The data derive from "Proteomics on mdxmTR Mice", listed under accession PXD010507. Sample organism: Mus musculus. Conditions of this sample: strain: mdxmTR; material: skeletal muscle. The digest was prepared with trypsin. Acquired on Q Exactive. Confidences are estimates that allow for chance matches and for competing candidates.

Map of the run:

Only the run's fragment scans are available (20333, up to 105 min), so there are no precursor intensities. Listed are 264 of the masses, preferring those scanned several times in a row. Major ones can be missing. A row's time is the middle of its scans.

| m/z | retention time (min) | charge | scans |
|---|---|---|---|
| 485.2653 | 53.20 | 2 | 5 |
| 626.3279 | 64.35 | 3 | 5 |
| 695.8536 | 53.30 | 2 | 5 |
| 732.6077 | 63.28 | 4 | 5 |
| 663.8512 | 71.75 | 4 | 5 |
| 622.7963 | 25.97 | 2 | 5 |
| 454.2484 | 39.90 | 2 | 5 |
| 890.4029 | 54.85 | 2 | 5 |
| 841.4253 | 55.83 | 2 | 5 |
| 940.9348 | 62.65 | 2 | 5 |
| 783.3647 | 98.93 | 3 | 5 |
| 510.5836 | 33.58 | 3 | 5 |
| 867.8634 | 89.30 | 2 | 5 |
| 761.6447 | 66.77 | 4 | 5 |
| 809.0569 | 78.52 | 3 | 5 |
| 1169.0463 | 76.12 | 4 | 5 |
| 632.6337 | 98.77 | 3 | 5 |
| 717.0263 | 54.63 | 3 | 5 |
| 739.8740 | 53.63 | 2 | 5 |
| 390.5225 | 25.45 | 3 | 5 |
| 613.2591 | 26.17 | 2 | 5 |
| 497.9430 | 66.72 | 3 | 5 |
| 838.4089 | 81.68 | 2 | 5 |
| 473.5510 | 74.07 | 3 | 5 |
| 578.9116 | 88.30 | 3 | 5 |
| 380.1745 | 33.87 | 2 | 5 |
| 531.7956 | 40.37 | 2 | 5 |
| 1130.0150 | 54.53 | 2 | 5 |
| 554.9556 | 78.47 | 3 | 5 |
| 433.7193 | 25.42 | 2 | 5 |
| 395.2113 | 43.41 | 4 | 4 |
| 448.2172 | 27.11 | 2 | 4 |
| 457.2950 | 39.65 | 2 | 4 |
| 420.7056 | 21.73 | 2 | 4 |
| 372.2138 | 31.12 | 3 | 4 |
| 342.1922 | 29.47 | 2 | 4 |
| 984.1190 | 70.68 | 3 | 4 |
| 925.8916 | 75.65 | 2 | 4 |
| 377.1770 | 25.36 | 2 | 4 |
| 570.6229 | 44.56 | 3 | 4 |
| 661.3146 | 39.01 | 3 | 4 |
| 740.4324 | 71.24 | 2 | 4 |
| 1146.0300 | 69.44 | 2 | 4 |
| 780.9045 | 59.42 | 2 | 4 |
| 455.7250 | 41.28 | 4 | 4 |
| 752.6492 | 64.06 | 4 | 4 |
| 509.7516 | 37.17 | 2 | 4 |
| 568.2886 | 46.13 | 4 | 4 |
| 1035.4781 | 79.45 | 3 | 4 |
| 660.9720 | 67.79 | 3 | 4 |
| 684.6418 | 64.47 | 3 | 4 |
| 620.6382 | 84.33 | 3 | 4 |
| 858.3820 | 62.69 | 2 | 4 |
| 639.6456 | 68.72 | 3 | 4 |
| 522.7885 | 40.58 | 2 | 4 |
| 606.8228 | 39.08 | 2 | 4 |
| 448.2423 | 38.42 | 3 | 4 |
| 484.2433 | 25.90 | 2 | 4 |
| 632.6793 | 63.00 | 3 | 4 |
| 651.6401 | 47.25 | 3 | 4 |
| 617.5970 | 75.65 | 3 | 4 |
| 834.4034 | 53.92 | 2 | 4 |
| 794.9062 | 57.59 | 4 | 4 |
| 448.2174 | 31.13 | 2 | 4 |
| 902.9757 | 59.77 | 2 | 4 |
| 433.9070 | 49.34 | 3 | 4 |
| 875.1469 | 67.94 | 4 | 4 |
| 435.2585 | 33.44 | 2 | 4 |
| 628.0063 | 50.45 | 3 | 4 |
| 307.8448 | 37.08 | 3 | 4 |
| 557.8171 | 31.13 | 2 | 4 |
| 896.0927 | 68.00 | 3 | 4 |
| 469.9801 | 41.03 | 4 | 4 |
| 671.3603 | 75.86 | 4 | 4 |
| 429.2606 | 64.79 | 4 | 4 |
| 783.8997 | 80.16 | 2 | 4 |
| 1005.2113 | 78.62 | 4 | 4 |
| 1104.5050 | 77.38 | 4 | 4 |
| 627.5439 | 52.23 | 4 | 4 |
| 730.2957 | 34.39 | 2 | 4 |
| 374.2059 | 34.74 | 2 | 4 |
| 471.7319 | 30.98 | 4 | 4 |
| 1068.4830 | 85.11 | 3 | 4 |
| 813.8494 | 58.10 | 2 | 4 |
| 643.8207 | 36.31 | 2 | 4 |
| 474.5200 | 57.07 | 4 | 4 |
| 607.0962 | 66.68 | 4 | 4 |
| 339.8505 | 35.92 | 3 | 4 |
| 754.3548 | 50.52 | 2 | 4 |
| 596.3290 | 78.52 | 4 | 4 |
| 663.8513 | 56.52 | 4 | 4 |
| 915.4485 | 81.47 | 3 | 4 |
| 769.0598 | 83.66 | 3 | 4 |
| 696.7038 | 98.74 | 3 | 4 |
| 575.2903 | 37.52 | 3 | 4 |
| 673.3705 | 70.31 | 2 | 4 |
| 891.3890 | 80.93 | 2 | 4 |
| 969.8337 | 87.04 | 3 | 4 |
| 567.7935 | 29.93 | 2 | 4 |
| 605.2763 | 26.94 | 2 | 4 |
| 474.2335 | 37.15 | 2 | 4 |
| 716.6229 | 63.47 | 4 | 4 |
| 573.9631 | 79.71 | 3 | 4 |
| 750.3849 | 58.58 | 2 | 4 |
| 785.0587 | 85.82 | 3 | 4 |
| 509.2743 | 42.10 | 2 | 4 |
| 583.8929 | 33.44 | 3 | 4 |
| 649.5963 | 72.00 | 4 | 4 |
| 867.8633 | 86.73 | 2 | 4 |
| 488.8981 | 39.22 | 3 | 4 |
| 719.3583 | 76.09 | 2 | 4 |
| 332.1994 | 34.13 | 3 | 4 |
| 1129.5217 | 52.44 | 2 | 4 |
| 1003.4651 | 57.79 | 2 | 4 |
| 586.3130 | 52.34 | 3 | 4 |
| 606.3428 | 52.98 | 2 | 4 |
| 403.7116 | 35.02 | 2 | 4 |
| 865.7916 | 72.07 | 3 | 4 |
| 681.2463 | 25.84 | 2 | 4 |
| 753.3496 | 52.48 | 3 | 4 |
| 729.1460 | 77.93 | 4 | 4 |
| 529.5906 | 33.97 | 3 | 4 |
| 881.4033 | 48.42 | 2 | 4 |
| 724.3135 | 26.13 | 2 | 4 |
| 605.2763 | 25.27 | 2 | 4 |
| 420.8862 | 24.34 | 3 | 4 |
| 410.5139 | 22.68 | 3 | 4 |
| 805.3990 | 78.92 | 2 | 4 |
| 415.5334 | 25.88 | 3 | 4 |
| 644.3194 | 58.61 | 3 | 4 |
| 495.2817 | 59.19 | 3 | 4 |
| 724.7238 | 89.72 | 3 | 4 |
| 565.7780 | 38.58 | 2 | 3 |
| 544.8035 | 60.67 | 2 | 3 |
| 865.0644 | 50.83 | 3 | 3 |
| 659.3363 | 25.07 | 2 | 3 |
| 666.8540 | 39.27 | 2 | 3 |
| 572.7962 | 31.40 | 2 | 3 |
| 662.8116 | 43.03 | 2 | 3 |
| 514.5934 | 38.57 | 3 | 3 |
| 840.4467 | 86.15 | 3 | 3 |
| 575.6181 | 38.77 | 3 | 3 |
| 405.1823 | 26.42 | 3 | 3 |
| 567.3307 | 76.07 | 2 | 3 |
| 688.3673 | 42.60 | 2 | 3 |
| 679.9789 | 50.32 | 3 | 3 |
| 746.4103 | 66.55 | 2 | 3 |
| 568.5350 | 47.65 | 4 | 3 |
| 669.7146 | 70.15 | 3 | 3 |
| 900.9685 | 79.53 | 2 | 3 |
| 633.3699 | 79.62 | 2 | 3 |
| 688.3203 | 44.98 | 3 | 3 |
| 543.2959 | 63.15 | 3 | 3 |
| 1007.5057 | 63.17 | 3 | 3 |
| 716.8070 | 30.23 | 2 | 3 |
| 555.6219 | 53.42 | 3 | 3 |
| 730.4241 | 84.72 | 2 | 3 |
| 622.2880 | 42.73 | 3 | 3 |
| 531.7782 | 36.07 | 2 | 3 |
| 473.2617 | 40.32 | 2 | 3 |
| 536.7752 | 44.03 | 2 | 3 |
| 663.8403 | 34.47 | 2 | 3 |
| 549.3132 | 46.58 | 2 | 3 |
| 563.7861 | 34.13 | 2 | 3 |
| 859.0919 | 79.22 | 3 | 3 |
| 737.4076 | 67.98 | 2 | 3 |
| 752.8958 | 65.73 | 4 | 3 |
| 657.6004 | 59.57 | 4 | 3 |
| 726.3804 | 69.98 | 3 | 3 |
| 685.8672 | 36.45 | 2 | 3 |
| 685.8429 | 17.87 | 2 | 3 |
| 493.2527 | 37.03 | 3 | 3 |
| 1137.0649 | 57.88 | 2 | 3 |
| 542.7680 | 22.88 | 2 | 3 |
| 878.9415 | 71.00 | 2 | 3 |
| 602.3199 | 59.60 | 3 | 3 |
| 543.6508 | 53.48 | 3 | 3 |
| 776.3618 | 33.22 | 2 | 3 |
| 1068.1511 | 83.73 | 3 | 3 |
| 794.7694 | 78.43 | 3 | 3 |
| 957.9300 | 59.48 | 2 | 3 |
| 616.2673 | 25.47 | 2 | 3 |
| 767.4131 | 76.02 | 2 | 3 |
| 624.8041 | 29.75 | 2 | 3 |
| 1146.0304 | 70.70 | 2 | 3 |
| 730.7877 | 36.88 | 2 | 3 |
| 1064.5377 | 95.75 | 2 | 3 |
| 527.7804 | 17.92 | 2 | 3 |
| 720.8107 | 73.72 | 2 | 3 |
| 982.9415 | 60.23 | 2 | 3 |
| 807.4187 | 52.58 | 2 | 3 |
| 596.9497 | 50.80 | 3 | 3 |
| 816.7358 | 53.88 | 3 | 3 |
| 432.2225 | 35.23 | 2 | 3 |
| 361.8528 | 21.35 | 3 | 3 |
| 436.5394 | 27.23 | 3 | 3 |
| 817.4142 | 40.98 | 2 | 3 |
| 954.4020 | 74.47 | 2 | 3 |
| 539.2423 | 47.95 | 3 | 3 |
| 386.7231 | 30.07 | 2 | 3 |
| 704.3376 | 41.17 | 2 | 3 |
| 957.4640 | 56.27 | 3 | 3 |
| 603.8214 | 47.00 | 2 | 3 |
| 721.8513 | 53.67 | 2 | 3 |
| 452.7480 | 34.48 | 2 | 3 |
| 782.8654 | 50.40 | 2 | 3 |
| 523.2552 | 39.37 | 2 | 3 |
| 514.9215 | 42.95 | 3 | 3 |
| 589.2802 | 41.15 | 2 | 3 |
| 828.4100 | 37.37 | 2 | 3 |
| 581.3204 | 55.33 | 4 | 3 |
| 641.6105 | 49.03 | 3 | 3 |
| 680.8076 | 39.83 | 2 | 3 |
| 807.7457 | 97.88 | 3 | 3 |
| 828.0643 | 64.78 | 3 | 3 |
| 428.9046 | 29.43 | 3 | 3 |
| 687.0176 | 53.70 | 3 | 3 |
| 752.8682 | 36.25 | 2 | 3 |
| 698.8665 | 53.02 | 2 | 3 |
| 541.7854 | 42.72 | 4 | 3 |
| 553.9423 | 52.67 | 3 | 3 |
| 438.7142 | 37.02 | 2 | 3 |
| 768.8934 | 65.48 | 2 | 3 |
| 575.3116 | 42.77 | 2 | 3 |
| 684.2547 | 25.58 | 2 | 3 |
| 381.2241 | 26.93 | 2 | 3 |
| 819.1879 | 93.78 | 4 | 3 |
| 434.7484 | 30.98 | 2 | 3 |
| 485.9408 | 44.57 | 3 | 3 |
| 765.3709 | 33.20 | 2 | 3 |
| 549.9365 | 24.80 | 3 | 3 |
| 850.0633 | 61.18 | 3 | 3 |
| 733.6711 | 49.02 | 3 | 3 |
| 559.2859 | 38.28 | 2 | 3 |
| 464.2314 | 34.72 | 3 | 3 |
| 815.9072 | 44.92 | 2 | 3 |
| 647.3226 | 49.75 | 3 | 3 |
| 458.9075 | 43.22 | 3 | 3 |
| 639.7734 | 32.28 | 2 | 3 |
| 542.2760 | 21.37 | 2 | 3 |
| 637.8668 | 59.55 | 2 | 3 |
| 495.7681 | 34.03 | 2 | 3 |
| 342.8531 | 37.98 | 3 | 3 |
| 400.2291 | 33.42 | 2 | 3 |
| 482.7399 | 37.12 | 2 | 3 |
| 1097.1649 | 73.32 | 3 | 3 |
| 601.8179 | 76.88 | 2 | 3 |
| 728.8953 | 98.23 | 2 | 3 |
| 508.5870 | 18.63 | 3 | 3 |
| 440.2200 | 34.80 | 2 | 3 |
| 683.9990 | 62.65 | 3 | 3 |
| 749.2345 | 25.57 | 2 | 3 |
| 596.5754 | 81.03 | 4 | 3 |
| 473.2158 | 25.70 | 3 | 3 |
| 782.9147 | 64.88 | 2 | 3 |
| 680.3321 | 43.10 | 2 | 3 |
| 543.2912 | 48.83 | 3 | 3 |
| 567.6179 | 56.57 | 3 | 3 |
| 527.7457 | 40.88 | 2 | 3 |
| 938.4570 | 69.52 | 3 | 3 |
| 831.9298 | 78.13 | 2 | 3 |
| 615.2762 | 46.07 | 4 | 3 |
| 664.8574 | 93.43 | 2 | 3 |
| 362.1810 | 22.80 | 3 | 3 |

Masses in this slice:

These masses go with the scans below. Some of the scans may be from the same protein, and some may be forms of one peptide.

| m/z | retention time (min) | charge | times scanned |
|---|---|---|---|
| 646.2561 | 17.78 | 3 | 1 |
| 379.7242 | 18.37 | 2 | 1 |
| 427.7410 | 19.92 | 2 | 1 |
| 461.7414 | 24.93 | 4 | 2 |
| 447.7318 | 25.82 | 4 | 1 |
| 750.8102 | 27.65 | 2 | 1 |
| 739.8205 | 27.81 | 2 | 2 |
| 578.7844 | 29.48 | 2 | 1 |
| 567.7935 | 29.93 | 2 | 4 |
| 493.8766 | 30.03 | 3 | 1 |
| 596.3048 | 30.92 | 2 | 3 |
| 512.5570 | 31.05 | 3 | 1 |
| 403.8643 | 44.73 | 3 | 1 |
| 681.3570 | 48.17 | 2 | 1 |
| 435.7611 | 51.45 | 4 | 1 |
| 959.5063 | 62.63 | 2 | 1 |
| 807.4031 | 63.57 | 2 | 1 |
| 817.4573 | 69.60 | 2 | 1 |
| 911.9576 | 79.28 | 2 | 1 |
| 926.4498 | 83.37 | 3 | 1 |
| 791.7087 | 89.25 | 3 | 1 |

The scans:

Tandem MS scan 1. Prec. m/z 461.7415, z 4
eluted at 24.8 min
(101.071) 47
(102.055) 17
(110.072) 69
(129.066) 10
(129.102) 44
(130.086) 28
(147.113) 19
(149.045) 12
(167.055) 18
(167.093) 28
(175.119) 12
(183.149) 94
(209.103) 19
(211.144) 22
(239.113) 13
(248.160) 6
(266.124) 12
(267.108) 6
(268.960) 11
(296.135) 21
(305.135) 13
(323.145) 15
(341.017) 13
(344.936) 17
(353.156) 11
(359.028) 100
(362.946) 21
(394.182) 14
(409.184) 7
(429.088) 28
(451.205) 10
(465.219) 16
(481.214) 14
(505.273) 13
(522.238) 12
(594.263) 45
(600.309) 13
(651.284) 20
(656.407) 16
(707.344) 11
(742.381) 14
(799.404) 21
Fragment matches:
147.113  y1
248.160  y2
600.309  y5
799.404  y7
505.273  y9²⁺
323.145  b3
394.182  b4
465.219  b5
594.263  b6
707.344  b7
129.102  y1-H2O
130.086  y1-NH3
305.135  b3-H2O
353.156  int(SH(cam)A)
409.184  int(HAAE)
481.214  int(AQSH(cam))
101.071  imm. Q
102.055  imm. E
110.072  imm. H
Leading candidate: GQHAAEIQPLAQSH(cam)ATK
Conf.: 70%
Runners-up: anything else, probability 30%
Protein: Myoglobin (Mb, P04247), if the peptide is right

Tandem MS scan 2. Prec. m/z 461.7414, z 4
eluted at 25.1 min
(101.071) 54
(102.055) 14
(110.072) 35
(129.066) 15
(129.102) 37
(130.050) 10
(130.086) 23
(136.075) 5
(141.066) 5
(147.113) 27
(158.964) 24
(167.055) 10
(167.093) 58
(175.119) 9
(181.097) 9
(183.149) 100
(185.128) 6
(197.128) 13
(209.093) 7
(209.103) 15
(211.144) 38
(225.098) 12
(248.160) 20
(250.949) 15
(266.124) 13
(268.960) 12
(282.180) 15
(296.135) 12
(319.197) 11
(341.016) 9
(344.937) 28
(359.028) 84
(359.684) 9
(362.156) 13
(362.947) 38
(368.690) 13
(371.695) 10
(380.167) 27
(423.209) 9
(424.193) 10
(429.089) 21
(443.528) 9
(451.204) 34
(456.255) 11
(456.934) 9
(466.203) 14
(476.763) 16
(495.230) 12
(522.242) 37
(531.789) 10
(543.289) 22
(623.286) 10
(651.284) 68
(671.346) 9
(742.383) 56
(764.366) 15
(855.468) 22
Fragment matches:
147.113  y1
248.160  y2
319.197  y3
456.255  y4
543.289  y5
671.346  y6
742.383  y7
371.695  y7²⁺
855.468  y8
476.763  y9²⁺
380.167  b3
451.204  b4
522.242  b5
651.284  b6
764.366  b7
129.102  y1-H2O
130.086  y1-NH3
531.789  y10-H2O²⁺
225.098  b2-H2O
362.156  b3-H2O
423.209  a4
623.286  a6
282.180  int(PLA)
296.135  int(SHA)
424.193  int(AQSH)
101.071  imm. Q
102.055  imm. E
110.072  imm. H
Leading candidate: (cam)-GQHAAEIQPLAQSHATK
Conf.: 55%
Runners-up: GQH(cam)AAEIQPLAQSHATK, probability 15%; anything else, probability 30%
The fragments leave the site open.
Protein: Myoglobin (Mb, P04247), if the peptide is right

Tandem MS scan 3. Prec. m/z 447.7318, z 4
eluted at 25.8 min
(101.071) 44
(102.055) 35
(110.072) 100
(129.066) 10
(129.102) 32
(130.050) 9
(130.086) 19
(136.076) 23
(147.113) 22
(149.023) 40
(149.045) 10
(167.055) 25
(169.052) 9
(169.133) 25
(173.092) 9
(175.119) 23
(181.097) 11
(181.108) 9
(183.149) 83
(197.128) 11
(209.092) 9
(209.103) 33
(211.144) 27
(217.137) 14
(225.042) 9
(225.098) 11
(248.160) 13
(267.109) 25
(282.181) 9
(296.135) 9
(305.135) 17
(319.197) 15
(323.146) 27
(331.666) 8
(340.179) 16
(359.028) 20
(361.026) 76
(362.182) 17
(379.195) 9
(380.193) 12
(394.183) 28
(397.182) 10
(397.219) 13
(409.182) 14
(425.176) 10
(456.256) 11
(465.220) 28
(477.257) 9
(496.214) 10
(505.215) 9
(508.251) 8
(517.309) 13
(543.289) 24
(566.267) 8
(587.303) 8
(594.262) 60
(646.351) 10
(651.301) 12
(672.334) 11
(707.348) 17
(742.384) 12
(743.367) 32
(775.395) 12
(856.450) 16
Fragment matches:
147.113  y1
248.160  y2
319.197  y3
456.256  y4
543.289  y5
672.334  y6
743.367  y7
856.450  y8
477.257  y9²⁺
323.146  b3
394.183  b4
465.220  b5
594.262  b6
707.348  b7
129.102  y1-H2O
130.086  y1-NH3
305.135  b3-H2O
566.267  a6
282.181  int(PLA)
296.135  int(SHA)
397.182  int(SHAT)
409.182  int(HAAE)
425.176  int(AQ(deam)SH)
101.071  imm. Q
102.055  imm. E
110.072  imm. H
Leading candidate: GQHAAEIQPLAQ(deam)SHATK
Conf.: 99%
Protein: Myoglobin (Mb, P04247)

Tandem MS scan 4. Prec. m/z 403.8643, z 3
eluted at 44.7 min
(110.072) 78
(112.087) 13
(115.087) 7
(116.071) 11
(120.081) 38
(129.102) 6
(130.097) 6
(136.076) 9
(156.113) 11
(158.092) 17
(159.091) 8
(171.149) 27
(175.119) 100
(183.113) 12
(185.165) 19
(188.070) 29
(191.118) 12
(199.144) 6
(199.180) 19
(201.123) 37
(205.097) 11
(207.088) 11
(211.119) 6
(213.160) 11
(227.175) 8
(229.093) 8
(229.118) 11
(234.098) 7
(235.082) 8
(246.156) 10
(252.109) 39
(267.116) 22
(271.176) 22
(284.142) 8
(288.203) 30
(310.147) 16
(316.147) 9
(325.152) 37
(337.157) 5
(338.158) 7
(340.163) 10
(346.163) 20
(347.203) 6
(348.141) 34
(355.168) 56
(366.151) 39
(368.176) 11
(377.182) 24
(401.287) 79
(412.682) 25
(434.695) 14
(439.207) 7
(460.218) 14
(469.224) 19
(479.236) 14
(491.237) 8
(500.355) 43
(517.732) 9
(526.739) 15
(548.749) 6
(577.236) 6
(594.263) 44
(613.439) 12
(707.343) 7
Fragment matches:
175.119  y1
246.156  y2
347.203  y3
377.182  y6²⁺
434.695  y7²⁺
213.160  b2
158.092  y1-NH3
368.176  y6-H2O²⁺
185.165  a2
112.087  imm. R-NH3
136.076  imm. Y
Leading candidate: VIEDNEYTAR
Conf.: 95%
Protein: Tyrosine-protein kinase Lyn (Lyn, P25911)
Likely co-fragmented peptide: HNNLDLVIIR (3+), giving b2 252.109, y2 288.203, b3 366.151, y3 401.287, b4 479.236, y4 500.355, b5 594.263, y5 613.439, b6 707.343

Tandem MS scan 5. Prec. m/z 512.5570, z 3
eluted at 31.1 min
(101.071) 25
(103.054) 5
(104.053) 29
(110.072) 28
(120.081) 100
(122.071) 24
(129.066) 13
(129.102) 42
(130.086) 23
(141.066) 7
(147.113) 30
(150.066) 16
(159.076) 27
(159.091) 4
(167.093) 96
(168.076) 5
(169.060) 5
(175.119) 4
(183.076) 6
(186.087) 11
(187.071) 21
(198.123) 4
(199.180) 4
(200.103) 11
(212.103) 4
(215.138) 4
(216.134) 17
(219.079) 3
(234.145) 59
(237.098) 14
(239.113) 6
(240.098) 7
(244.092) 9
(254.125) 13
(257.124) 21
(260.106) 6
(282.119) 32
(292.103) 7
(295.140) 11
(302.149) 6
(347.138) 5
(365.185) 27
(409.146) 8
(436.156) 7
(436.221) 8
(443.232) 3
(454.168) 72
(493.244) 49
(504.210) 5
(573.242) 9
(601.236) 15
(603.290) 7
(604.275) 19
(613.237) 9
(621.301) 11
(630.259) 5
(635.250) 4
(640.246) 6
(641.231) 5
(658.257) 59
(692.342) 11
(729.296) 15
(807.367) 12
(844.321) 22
Fragment matches:
147.113  y1
234.145  y2
365.185  y3
436.221  y4
493.244  y5
621.301  y6
692.342  y7
807.367  y8
282.119  b2
454.168  b4
601.236  b5
658.257  b6
729.296  b7
844.321  b8
129.102  y1-H2O
130.086  y1-NH3
216.134  y2-H2O
603.290  y6-H2O
604.275  y6-NH3
302.149  y6-H2O²⁺
436.156  b4-H2O
640.246  b6-H2O
167.093  a1
254.125  a2
573.242  a5
630.259  a6
129.066  int(GA)
159.076  int(AD-CO)
186.087  int(QG)
187.071  int(AD)
200.103  int(AQ)
219.079  int(MS)
244.092  int(GAD)
257.124  int(AQG)
260.106  int(GAM)
347.138  int(GAMS)
101.071  imm. Q
104.053  imm. M
110.072  imm. H
120.081  imm. F
Leading candidate: (cam)-HSGDFGADAQGAMSK
Conf.: 55%
Runners-up: H(cam)SGDFGADAQGAMSK, probability 15%; anything else, probability 30%
The fragments leave the site open.
Protein: Myoglobin (Mb, P04247), if the peptide is right

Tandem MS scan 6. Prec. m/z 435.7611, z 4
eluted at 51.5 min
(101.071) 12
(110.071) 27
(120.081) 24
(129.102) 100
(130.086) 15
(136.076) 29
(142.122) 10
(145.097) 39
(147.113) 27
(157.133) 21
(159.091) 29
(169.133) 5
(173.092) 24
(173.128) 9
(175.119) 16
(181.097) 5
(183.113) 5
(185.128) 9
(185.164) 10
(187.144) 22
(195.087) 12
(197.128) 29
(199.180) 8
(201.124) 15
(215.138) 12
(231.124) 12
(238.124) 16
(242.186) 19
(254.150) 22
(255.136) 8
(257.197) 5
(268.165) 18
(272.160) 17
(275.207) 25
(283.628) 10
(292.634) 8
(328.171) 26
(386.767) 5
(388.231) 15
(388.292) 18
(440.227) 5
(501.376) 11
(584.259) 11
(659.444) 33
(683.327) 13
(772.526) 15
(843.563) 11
Fragment matches:
147.113  y1
275.207  y2
388.292  y3
501.376  y4
659.444  y6
772.526  y7
386.767  y7²⁺
843.563  y8
584.259  b5
292.634  b5²⁺
683.327  b6
129.102  y1-H2O
130.086  y1-NH3
257.197  y2-H2O
283.628  b5-H2O²⁺
440.227  b8-H2O²⁺
254.150  int(LGT-H2O)
272.160  int(LGT)
110.071  imm. H
Leading candidate: KHGC(cam)TVLTALGTILKK
Conf.: 99%
Protein: Myoglobin (Mb, P04247)

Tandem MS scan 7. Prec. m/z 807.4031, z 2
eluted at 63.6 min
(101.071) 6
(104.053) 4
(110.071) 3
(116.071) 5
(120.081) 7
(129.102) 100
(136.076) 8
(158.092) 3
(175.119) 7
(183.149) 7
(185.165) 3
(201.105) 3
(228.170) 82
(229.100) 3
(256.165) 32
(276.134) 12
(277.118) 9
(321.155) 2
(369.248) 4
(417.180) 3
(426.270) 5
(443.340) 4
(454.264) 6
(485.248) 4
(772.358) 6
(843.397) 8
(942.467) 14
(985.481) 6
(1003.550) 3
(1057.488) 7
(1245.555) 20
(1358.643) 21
Fragment matches:
175.119  y1
485.248  y3
772.358  y6
843.397  y7
942.467  y8
1057.488  y9
1245.555  y11
1358.643  y12
256.165  b2
369.248  b3
426.270  b4
158.092  y1-NH3
321.155  y2-NH3
129.102  a1
228.170  a2
277.118  int(EF)
417.180  int(IGMD)
104.053  imm. M
120.081  imm. F
136.076  imm. Y
Leading candidate: (cam)-VVIGMDVAASEFYR
Conf.: 70%
Runners-up: anything else, probability 30%
Protein: Beta-enolase (Eno3, P21550) (or a close relative), if the peptide is right

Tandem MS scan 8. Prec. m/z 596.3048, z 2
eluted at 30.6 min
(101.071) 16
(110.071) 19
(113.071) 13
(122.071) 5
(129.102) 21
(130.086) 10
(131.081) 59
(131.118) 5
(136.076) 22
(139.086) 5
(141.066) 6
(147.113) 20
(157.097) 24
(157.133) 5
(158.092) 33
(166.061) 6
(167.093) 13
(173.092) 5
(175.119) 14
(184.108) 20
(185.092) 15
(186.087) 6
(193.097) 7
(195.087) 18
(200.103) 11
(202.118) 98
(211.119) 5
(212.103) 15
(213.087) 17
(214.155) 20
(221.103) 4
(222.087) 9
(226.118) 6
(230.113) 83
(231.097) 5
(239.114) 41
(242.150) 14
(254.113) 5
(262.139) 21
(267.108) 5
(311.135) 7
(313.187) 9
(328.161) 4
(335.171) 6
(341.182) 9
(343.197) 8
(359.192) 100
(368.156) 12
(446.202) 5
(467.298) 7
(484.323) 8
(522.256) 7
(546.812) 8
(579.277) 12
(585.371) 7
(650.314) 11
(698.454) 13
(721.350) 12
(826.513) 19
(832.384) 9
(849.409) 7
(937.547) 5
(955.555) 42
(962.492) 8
Fragment matches:
147.113  y1
262.139  y2
359.192  y3
522.256  y4
579.277  y5
650.314  y6
721.350  y7
849.409  y8
962.492  y9
230.113  b2
343.197  b3
129.102  y1-H2O
130.086  y1-NH3
341.182  y3-H2O
832.384  y8-NH3
212.103  b2-H2O
131.081  a1
202.118  a2
185.092  int(PD-CO)
200.103  int(QA)
213.087  int(PD)
214.155  int(IQ-CO)
242.150  int(IQ)
313.187  int(AIQ)
328.161  int(QAAG)
101.071  imm. Q
136.076  imm. Y
Leading candidate: (cam)-TAIQAAGYPDK
Conf.: 70%
Runners-up: anything else, probability 30%
Protein: Beta-enolase (Eno3, P21550), if the peptide is right

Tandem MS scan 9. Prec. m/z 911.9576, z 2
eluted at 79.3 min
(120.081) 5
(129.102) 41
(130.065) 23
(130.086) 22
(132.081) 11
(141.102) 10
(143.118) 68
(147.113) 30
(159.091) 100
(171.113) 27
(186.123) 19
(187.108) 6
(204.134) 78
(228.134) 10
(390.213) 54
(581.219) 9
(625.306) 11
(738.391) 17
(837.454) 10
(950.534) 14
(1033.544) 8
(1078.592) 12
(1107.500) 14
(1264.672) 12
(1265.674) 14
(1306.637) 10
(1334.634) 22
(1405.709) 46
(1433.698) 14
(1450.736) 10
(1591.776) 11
Fragment matches: nothing assigned
Leading candidate: unassigned

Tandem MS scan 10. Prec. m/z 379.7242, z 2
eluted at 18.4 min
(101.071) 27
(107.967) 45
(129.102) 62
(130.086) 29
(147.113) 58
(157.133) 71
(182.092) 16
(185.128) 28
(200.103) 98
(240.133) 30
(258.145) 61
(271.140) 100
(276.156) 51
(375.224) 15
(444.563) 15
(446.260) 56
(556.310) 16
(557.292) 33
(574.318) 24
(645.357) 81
Fragment matches:
147.113  y1
276.156  y2
375.224  y3
446.260  y4
574.318  y5
645.357  y6
185.128  b2
129.102  y1-H2O
130.086  y1-NH3
258.145  y2-H2O
556.310  y5-H2O
557.292  y5-NH3
157.133  a2
200.103  int(AQ)
271.140  int(AQA)
101.071  imm. Q
Leading candidate: IAQAVEK
Conf.: 99%
Protein: Beta-enolase (Eno3, P21550)

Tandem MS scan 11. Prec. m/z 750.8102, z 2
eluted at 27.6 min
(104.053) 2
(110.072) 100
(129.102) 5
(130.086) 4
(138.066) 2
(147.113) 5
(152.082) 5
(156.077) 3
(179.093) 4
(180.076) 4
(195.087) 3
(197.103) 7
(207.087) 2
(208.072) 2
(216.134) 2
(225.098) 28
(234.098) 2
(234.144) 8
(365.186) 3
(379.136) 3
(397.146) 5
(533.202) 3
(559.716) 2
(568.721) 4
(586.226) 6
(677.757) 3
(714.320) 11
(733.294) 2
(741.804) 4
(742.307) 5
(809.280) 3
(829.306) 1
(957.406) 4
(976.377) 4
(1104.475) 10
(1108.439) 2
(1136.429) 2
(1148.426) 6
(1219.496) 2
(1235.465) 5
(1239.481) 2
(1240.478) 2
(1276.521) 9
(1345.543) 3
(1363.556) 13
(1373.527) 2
Fragment matches:
147.113  y1
234.144  y2
365.186  y3
957.406  y10
1104.475  y11
1219.496  y12
1276.521  y13
1363.556  y14
225.098  b2
397.146  b4
809.280  b8
533.202  b11²⁺
1136.429  b12
568.721  b12²⁺
677.757  b14²⁺
129.102  y1-H2O
130.086  y1-NH3
216.134  y2-H2O
1345.543  y14-H2O
207.087  b2-H2O
379.136  b4-H2O
559.716  b12-H2O²⁺
197.103  a2
1108.439  a12
741.804  parent-H2O²⁺
104.053  imm. M
110.072  imm. H
742.307  parent-H2O²⁺+i
Leading candidate: HSGDFGADAQGAMSK, carrying a sodium ion in place of a proton (+21.982 Da) at an undetermined site
Conf.: 90%
Protein: Myoglobin (Mb, P04247)

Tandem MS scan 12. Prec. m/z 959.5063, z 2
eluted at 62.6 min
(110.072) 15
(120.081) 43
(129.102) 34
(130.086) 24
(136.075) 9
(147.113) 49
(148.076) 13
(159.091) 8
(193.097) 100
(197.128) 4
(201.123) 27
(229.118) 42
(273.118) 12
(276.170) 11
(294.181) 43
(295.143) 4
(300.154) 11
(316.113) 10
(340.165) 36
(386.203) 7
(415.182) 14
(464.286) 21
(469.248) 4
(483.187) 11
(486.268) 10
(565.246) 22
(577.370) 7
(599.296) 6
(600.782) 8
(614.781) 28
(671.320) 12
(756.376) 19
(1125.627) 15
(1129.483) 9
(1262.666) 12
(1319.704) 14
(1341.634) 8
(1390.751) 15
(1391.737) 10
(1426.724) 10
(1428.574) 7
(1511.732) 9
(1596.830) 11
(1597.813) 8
Fragment matches:
147.113  y1
294.181  y2
464.286  y4
577.370  y5
1125.627  y10
1319.704  y12
1390.751  y13
229.118  b2
300.154  b3
415.182  b4
599.296  b6
1129.483  b11
565.246  b11²⁺
614.781  b12²⁺
1341.634  b13
671.320  b13²⁺
1511.732  b15
756.376  b15²⁺
129.102  y1-H2O
130.086  y1-NH3
276.170  y2-H2O
201.123  a2
316.113  int(EAD)
110.072  imm. H
120.081  imm. F
Leading candidate: VEADLAGHGQEVLIGLFK with a sodium ion in place of a proton (+21.982 Da); the site is not settled
Conf.: 90%
Protein: Myoglobin (Mb, P04247)

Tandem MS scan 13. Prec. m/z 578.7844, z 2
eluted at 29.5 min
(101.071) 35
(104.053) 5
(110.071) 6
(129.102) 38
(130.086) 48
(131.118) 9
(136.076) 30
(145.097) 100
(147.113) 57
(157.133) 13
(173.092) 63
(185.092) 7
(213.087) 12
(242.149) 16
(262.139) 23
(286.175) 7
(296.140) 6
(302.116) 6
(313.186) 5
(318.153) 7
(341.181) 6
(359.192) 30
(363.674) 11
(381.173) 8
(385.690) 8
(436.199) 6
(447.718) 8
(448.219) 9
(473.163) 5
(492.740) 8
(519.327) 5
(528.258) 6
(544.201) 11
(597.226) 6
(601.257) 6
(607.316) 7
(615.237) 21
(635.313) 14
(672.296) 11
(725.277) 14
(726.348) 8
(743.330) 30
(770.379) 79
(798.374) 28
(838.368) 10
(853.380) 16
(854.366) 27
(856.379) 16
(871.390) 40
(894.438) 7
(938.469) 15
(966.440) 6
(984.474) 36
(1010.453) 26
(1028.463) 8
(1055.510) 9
Fragment matches: nothing assigned
Leading candidate: none found

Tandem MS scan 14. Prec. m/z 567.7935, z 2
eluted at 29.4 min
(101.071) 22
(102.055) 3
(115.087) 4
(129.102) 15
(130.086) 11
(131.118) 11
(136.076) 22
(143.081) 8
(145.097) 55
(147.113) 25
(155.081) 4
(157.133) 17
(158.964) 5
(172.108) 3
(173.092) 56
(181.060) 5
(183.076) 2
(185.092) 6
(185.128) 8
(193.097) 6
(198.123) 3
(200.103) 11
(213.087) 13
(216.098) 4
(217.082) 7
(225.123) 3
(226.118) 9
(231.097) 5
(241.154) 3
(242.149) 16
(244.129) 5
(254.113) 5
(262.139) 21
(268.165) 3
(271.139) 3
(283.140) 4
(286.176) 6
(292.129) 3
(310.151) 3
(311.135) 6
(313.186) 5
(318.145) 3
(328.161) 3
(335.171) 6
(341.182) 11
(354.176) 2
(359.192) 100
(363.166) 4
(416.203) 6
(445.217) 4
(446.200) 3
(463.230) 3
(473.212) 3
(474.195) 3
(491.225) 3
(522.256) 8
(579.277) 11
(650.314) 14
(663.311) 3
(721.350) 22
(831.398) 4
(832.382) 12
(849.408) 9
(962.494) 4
Fragment matches:
147.113  y1
262.139  y2
359.192  y3
522.256  y4
579.277  y5
650.314  y6
721.350  y7
849.408  y8
962.494  y9
173.092  b2
286.176  b3
129.102  y1-H2O
130.086  y1-NH3
244.129  y2-H2O
341.182  y3-H2O
831.398  y8-H2O
832.382  y8-NH3
416.203  y8-H2O²⁺
155.081  b2-H2O
268.165  b3-H2O
145.097  a2
115.087  int(AA-CO)
143.081  int(AA)
157.133  int(AI-CO)
172.108  int(QA-CO)
185.092  int(PD-CO)
185.128  int(AI)
200.103  int(QA)
213.087  int(PD)
242.149  int(IQ)
271.139  int(QAA)
292.129  int(AGY)
313.186  int(AIQ)
318.145  int(GYP)
328.161  int(QAAG)
363.166  int(AAGY)
101.071  imm. Q
136.076  imm. Y
Leading candidate: TAIQAAGYPDK
Conf.: 99%
Protein: Beta-enolase (Eno3, P21550)

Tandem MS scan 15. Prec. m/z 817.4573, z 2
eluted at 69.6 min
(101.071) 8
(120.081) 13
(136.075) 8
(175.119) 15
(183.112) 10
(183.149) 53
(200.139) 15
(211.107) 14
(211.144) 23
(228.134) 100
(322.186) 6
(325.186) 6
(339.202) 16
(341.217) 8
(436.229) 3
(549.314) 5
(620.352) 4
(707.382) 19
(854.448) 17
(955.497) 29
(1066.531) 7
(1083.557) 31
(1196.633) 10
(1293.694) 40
Fragment matches:
175.119  y1
322.186  y2
436.229  y3
549.314  y4
620.352  y5
707.382  y6
854.448  y7
955.497  y8
1083.557  y9
1196.633  y10
1293.694  y11
228.134  b2
341.217  b3
1066.531  y9-NH3
211.107  b2-NH3
200.139  a2
183.149  int(LP-CO)
211.144  int(LP)
325.186  int(NLP)
339.202  int(PIQ)
101.071  imm. Q
120.081  imm. F
Leading candidate: INLPIQTFSALNFR
Conf.: 99%
Protein: Desmin (Des, P31001)

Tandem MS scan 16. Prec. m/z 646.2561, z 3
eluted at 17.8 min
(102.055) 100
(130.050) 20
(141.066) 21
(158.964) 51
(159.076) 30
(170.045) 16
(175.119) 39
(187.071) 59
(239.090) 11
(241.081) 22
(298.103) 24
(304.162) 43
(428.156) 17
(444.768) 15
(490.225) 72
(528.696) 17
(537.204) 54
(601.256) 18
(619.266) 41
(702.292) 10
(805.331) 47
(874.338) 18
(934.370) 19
Fragment matches:
175.119  y1
304.162  y2
490.225  y4
619.266  y5
805.331  y7
934.370  y8
702.292  b6
874.338  b8
601.256  y5-H2O
102.055  imm. E
Leading candidate: KEEEGEDGEEGEEGEER
Conf.: 99%
Protein: SH3 domain-binding glutamic acid-rich protein (Sh3bgr, Q9WUZ7)

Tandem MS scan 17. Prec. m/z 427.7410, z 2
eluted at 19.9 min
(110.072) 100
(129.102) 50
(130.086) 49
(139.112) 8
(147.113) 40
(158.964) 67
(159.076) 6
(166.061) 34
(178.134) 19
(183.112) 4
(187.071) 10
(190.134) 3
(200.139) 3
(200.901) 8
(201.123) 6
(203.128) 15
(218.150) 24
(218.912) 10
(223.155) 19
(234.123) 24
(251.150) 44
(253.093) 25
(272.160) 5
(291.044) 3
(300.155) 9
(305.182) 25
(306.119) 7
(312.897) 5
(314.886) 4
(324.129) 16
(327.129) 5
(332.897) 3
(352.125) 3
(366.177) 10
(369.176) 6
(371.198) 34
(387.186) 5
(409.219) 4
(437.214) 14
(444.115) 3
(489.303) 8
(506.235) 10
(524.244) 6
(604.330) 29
Fragment matches:
147.113  y1
218.150  y2
305.182  y3
489.303  y5
604.330  y6
371.198  y7²⁺
251.150  b2
366.177  b3
437.214  b4
129.102  y1-H2O
130.086  y1-NH3
200.139  y2-H2O
201.123  y2-NH3
223.155  a2
409.219  a4
159.076  int(SA)
187.071  int(DA)
253.093  int(HD)
272.160  int(ALS)
300.155  int(DAL)
324.129  int(HDA)
387.186  int(DALS)
110.072  imm. H
Leading candidate: LHDALSAK
Conf.: 99%
Protein: Fumarate hydratase, mitochondrial (Fh, P97807)

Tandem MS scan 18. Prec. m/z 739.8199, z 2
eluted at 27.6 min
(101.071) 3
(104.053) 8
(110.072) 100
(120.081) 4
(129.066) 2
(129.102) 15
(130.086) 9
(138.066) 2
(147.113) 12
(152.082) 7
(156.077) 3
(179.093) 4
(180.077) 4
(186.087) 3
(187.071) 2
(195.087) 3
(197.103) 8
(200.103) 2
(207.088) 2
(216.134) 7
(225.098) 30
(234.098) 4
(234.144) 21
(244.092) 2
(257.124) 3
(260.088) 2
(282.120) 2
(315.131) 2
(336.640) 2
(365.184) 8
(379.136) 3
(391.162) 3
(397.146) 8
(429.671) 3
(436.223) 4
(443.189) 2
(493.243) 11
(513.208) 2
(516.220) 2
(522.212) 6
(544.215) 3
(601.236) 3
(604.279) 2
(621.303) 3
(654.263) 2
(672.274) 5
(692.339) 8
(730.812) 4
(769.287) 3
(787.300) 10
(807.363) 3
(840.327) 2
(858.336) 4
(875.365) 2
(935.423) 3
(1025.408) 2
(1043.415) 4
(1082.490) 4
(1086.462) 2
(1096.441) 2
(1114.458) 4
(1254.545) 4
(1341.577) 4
Against scan 11, this peptide measures about 21.98 Da lighter. The peaks in common include that scan's b2, b4, y1, y2 and y3. Shifted by that mass, divided by the ion's charge: that scan's b8 to 787.300, b11²⁺ to 522.212, b12 to 1114.458, y10 to 935.423, y11 to 1082.490.
Fragment matches:
147.113  y1
234.144  y2
365.184  y3
436.223  y4
493.243  y5
621.303  y6
692.339  y7
807.363  y8
935.423  y10
1082.490  y11
1254.545  y13
1341.577  y14
225.098  b2
282.120  b3
397.146  b4
544.215  b5
601.236  b6
672.274  b7
336.640  b7²⁺
787.300  b8
858.336  b9
429.671  b9²⁺
1043.415  b11
522.212  b11²⁺
1114.458  b12
129.102  y1-H2O
130.086  y1-NH3
216.134  y2-H2O
604.279  y6-NH3
207.088  b2-H2O
379.136  b4-H2O
654.263  b7-H2O
769.287  b8-H2O
840.327  b9-H2O
1025.408  b11-H2O
513.208  b11-H2O²⁺
1096.441  b12-H2O
197.103  a2
516.220  a5
1086.462  a12
730.812  parent-H2O²⁺
129.066  int(GA)
186.087  int(QG)
187.071  int(AD)
200.103  int(AQ)
244.092  int(GAD)
257.124  int(AQG)
260.088  int(SGD)
315.131  int(DAQ)
391.162  int(DFGA)
101.071  imm. Q
104.053  imm. M
110.072  imm. H
120.081  imm. F
Leading candidate: HSGDFGADAQGAMSK
Conf.: 99%
Protein: Myoglobin (Mb, P04247)

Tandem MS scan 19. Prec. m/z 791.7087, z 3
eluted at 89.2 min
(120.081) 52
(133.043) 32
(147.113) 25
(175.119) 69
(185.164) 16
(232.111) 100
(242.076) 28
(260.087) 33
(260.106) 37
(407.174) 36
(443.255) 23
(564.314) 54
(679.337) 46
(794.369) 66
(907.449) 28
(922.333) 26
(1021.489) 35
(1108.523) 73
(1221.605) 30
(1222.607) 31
Fragment matches:
175.119  y1
564.314  y4
679.337  y5
794.369  y6
907.449  y7
1021.489  y8
1108.523  y9
1221.605  y10
260.106  b2
407.174  b3
922.333  b8-H2O
133.043  a1
232.111  a2
120.081  imm. F
1222.607  y10+i
Leading candidate: C(cam)VFMDADTLVLSNIDDLFER
Conf.: 99%
Protein: Glycogenin-1 (Gyg1, Q9R062)

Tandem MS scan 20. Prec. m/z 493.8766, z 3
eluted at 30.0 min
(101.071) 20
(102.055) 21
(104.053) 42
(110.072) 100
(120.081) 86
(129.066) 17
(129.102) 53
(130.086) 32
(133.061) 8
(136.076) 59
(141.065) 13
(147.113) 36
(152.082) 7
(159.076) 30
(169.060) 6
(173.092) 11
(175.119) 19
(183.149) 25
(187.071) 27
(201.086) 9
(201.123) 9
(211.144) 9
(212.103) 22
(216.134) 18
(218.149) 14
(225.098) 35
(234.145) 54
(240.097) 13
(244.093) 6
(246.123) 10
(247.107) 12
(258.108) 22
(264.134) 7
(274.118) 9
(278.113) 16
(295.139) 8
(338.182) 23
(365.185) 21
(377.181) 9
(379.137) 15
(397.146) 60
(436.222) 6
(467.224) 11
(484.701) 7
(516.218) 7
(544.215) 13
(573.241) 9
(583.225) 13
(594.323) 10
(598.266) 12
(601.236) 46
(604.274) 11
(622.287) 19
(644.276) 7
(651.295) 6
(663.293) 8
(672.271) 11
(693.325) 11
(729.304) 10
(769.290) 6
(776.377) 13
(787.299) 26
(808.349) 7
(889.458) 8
Compared with scan 18, this peptide measures about 0.98 Da heavier. The peaks in common include that scan's b5, b6, b7, b8, y1, y2, y3 and y4. Shifted by that mass: scan 18's y6 to 622.287, y7 to 693.325, y8 to 808.349.
Fragment matches:
147.113  y1
234.145  y2
365.185  y3
436.222  y4
622.287  y6
693.325  y7
808.349  y8
225.098  b2
397.146  b4
544.215  b5
601.236  b6
672.271  b7
787.299  b8
129.102  y1-H2O
130.086  y1-NH3
216.134  y2-H2O
604.274  y6-H2O
379.137  b4-H2O
583.225  b6-H2O
769.290  b8-H2O
516.218  a5
573.241  a6
644.276  a7
101.071  int(GA-CO)
129.066  int(GA)
159.076  int(AD-CO)
173.092  int(AQ(deam)-CO)
187.071  int(AD)
201.086  int(AQ(deam))
244.093  int(GAD)
258.108  int(ADA)
104.053  imm. M
110.072  imm. H
120.081  imm. F
Leading candidate: HSGDFGADAQ(deam)GAMSK
Conf.: 98%
Protein: Myoglobin (Mb, P04247)

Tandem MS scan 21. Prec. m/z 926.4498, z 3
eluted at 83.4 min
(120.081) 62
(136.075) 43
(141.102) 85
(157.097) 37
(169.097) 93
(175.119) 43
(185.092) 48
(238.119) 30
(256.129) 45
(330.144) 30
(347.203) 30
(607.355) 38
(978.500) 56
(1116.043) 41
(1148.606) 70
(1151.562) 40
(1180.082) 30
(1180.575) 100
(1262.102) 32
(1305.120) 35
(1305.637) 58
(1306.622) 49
Fragment matches:
175.119  y1
347.203  y3
607.355  y5
978.500  y8
1148.606  y10
1116.043  y20²⁺
1151.562  y21²⁺
1180.082  y22²⁺
1305.120  y24²⁺
169.097  b2
256.129  b3
238.119  b3-H2O
141.102  a2
157.097  int(PS-CO)
185.092  int(PS)
120.081  imm. F
136.075  imm. Y
Leading candidate: APSYGAGELLDFSLADAVNQEFLATR with a sodium ion in place of a proton (+21.982 Da); the site is not settled
Conf.: 40%
Runners-up: anything else, probability 60%
Protein: Desmin (Des, P31001), if the peptide is right

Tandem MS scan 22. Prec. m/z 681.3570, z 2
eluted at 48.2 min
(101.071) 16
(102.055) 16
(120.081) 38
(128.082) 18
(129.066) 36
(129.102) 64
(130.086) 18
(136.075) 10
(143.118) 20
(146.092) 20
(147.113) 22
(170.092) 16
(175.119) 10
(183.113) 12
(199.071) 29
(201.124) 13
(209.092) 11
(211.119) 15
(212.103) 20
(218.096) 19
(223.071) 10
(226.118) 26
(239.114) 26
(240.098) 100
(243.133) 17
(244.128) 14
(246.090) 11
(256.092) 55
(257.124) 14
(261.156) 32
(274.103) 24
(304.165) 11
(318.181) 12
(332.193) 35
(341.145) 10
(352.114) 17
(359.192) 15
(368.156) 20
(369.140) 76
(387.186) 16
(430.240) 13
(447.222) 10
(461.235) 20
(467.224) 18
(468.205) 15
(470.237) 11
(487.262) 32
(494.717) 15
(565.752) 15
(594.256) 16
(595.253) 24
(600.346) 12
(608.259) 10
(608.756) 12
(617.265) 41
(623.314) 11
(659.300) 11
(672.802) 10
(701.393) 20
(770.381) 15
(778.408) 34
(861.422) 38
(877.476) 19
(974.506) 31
Fragment matches:
147.113  y1
261.156  y2
332.193  y3
461.235  y4
778.408  y7
877.476  y8
257.124  b2
129.102  y1-H2O
130.086  y1-NH3
244.128  y2-NH3
430.240  y8-H2O²⁺
239.114  b2-H2O
240.098  b2-NH3
368.156  b3-H2O
369.140  b3-NH3
467.224  b4-H2O
468.205  b4-NH3
623.314  b6-H2O
770.381  b7-H2O
101.071  a1
304.165  int(VGF)
318.181  int(GFL)
447.222  int(GFLE)
102.055  imm. E
120.081  imm. F
Leading candidate: QQEVVGFLEANK
Conf.: 99%
Protein: SH3 domain-binding glutamic acid-rich protein (Sh3bgr, Q9WUZ7)

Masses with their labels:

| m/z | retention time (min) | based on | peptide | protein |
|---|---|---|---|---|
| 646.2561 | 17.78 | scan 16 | KEEEGEDGEEGEEGEER | Sh3bgr |
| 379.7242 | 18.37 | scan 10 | IAQAVEK | Eno3 |
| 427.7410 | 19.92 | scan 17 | LHDALSAK | Fh |
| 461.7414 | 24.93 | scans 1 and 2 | GQHAAEIQPLAQSH(cam)ATK (uncertain) | Mb, if the peptide is right |
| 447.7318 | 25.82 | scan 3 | GQHAAEIQPLAQ(deam)SHATK | Mb |
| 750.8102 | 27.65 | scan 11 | HSGDFGADAQGAMSK with a sodium ion in place of a proton (+21.982 Da); the site is not settled | Mb |
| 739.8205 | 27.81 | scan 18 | HSGDFGADAQGAMSK | Mb |
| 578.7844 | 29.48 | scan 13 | no label | - |
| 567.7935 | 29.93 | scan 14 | TAIQAAGYPDK | Eno3 |
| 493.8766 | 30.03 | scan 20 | HSGDFGADAQ(deam)GAMSK | Mb |
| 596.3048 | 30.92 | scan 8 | (cam)-TAIQAAGYPDK (uncertain) | Eno3, if the peptide is right |
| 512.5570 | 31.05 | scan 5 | (cam)-HSGDFGADAQGAMSK (uncertain) | Mb, if the peptide is right |
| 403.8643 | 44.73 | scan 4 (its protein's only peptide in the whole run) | VIEDNEYTAR | Lyn (rests on one peptide) |
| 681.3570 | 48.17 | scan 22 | QQEVVGFLEANK | Sh3bgr |
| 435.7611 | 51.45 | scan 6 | KHGC(cam)TVLTALGTILKK | Mb |
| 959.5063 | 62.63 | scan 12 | VEADLAGHGQEVLIGLFK plus a sodium ion in place of a proton (+21.982 Da), site not determined | Mb |
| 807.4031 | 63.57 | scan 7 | (cam)-VVIGMDVAASEFYR (uncertain) | Eno3 (or a close relative), if the peptide is right |
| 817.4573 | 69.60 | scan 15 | INLPIQTFSALNFR | Des |
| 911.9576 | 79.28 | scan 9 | no label | - |
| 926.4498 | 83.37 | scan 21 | APSYGAGELLDFSLADAVNQEFLATR with a sodium ion in place of a proton (+21.982 Da) (unlocalised) (only a guess) | Des, if the peptide is right |
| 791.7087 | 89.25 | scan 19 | C(cam)VFMDADTLVLSNIDDLFER | Gyg1 |

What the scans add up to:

- Scans 3, 6, 11, 12, 18 and 20: 4 peptides of Myoglobin (Mb, P04247). These scans cover residues 18-35, 64-79, 81-97 and 120-134 of its 154 residues. Scans 1, 2 and 5 may belong here too.
- Scans 10 and 14: 2 peptides of Beta-enolase (Eno3, P21550). These scans cover residues 229-239 and 328-334 of its 434 residues. Scans 7 and 8 may belong here too.
- Scans 16 and 22: 2 peptides of SH3 domain-binding glutamic acid-rich protein (Sh3bgr, Q9WUZ7). These scans cover residues 20-31 and 159-175 of its 214 residues.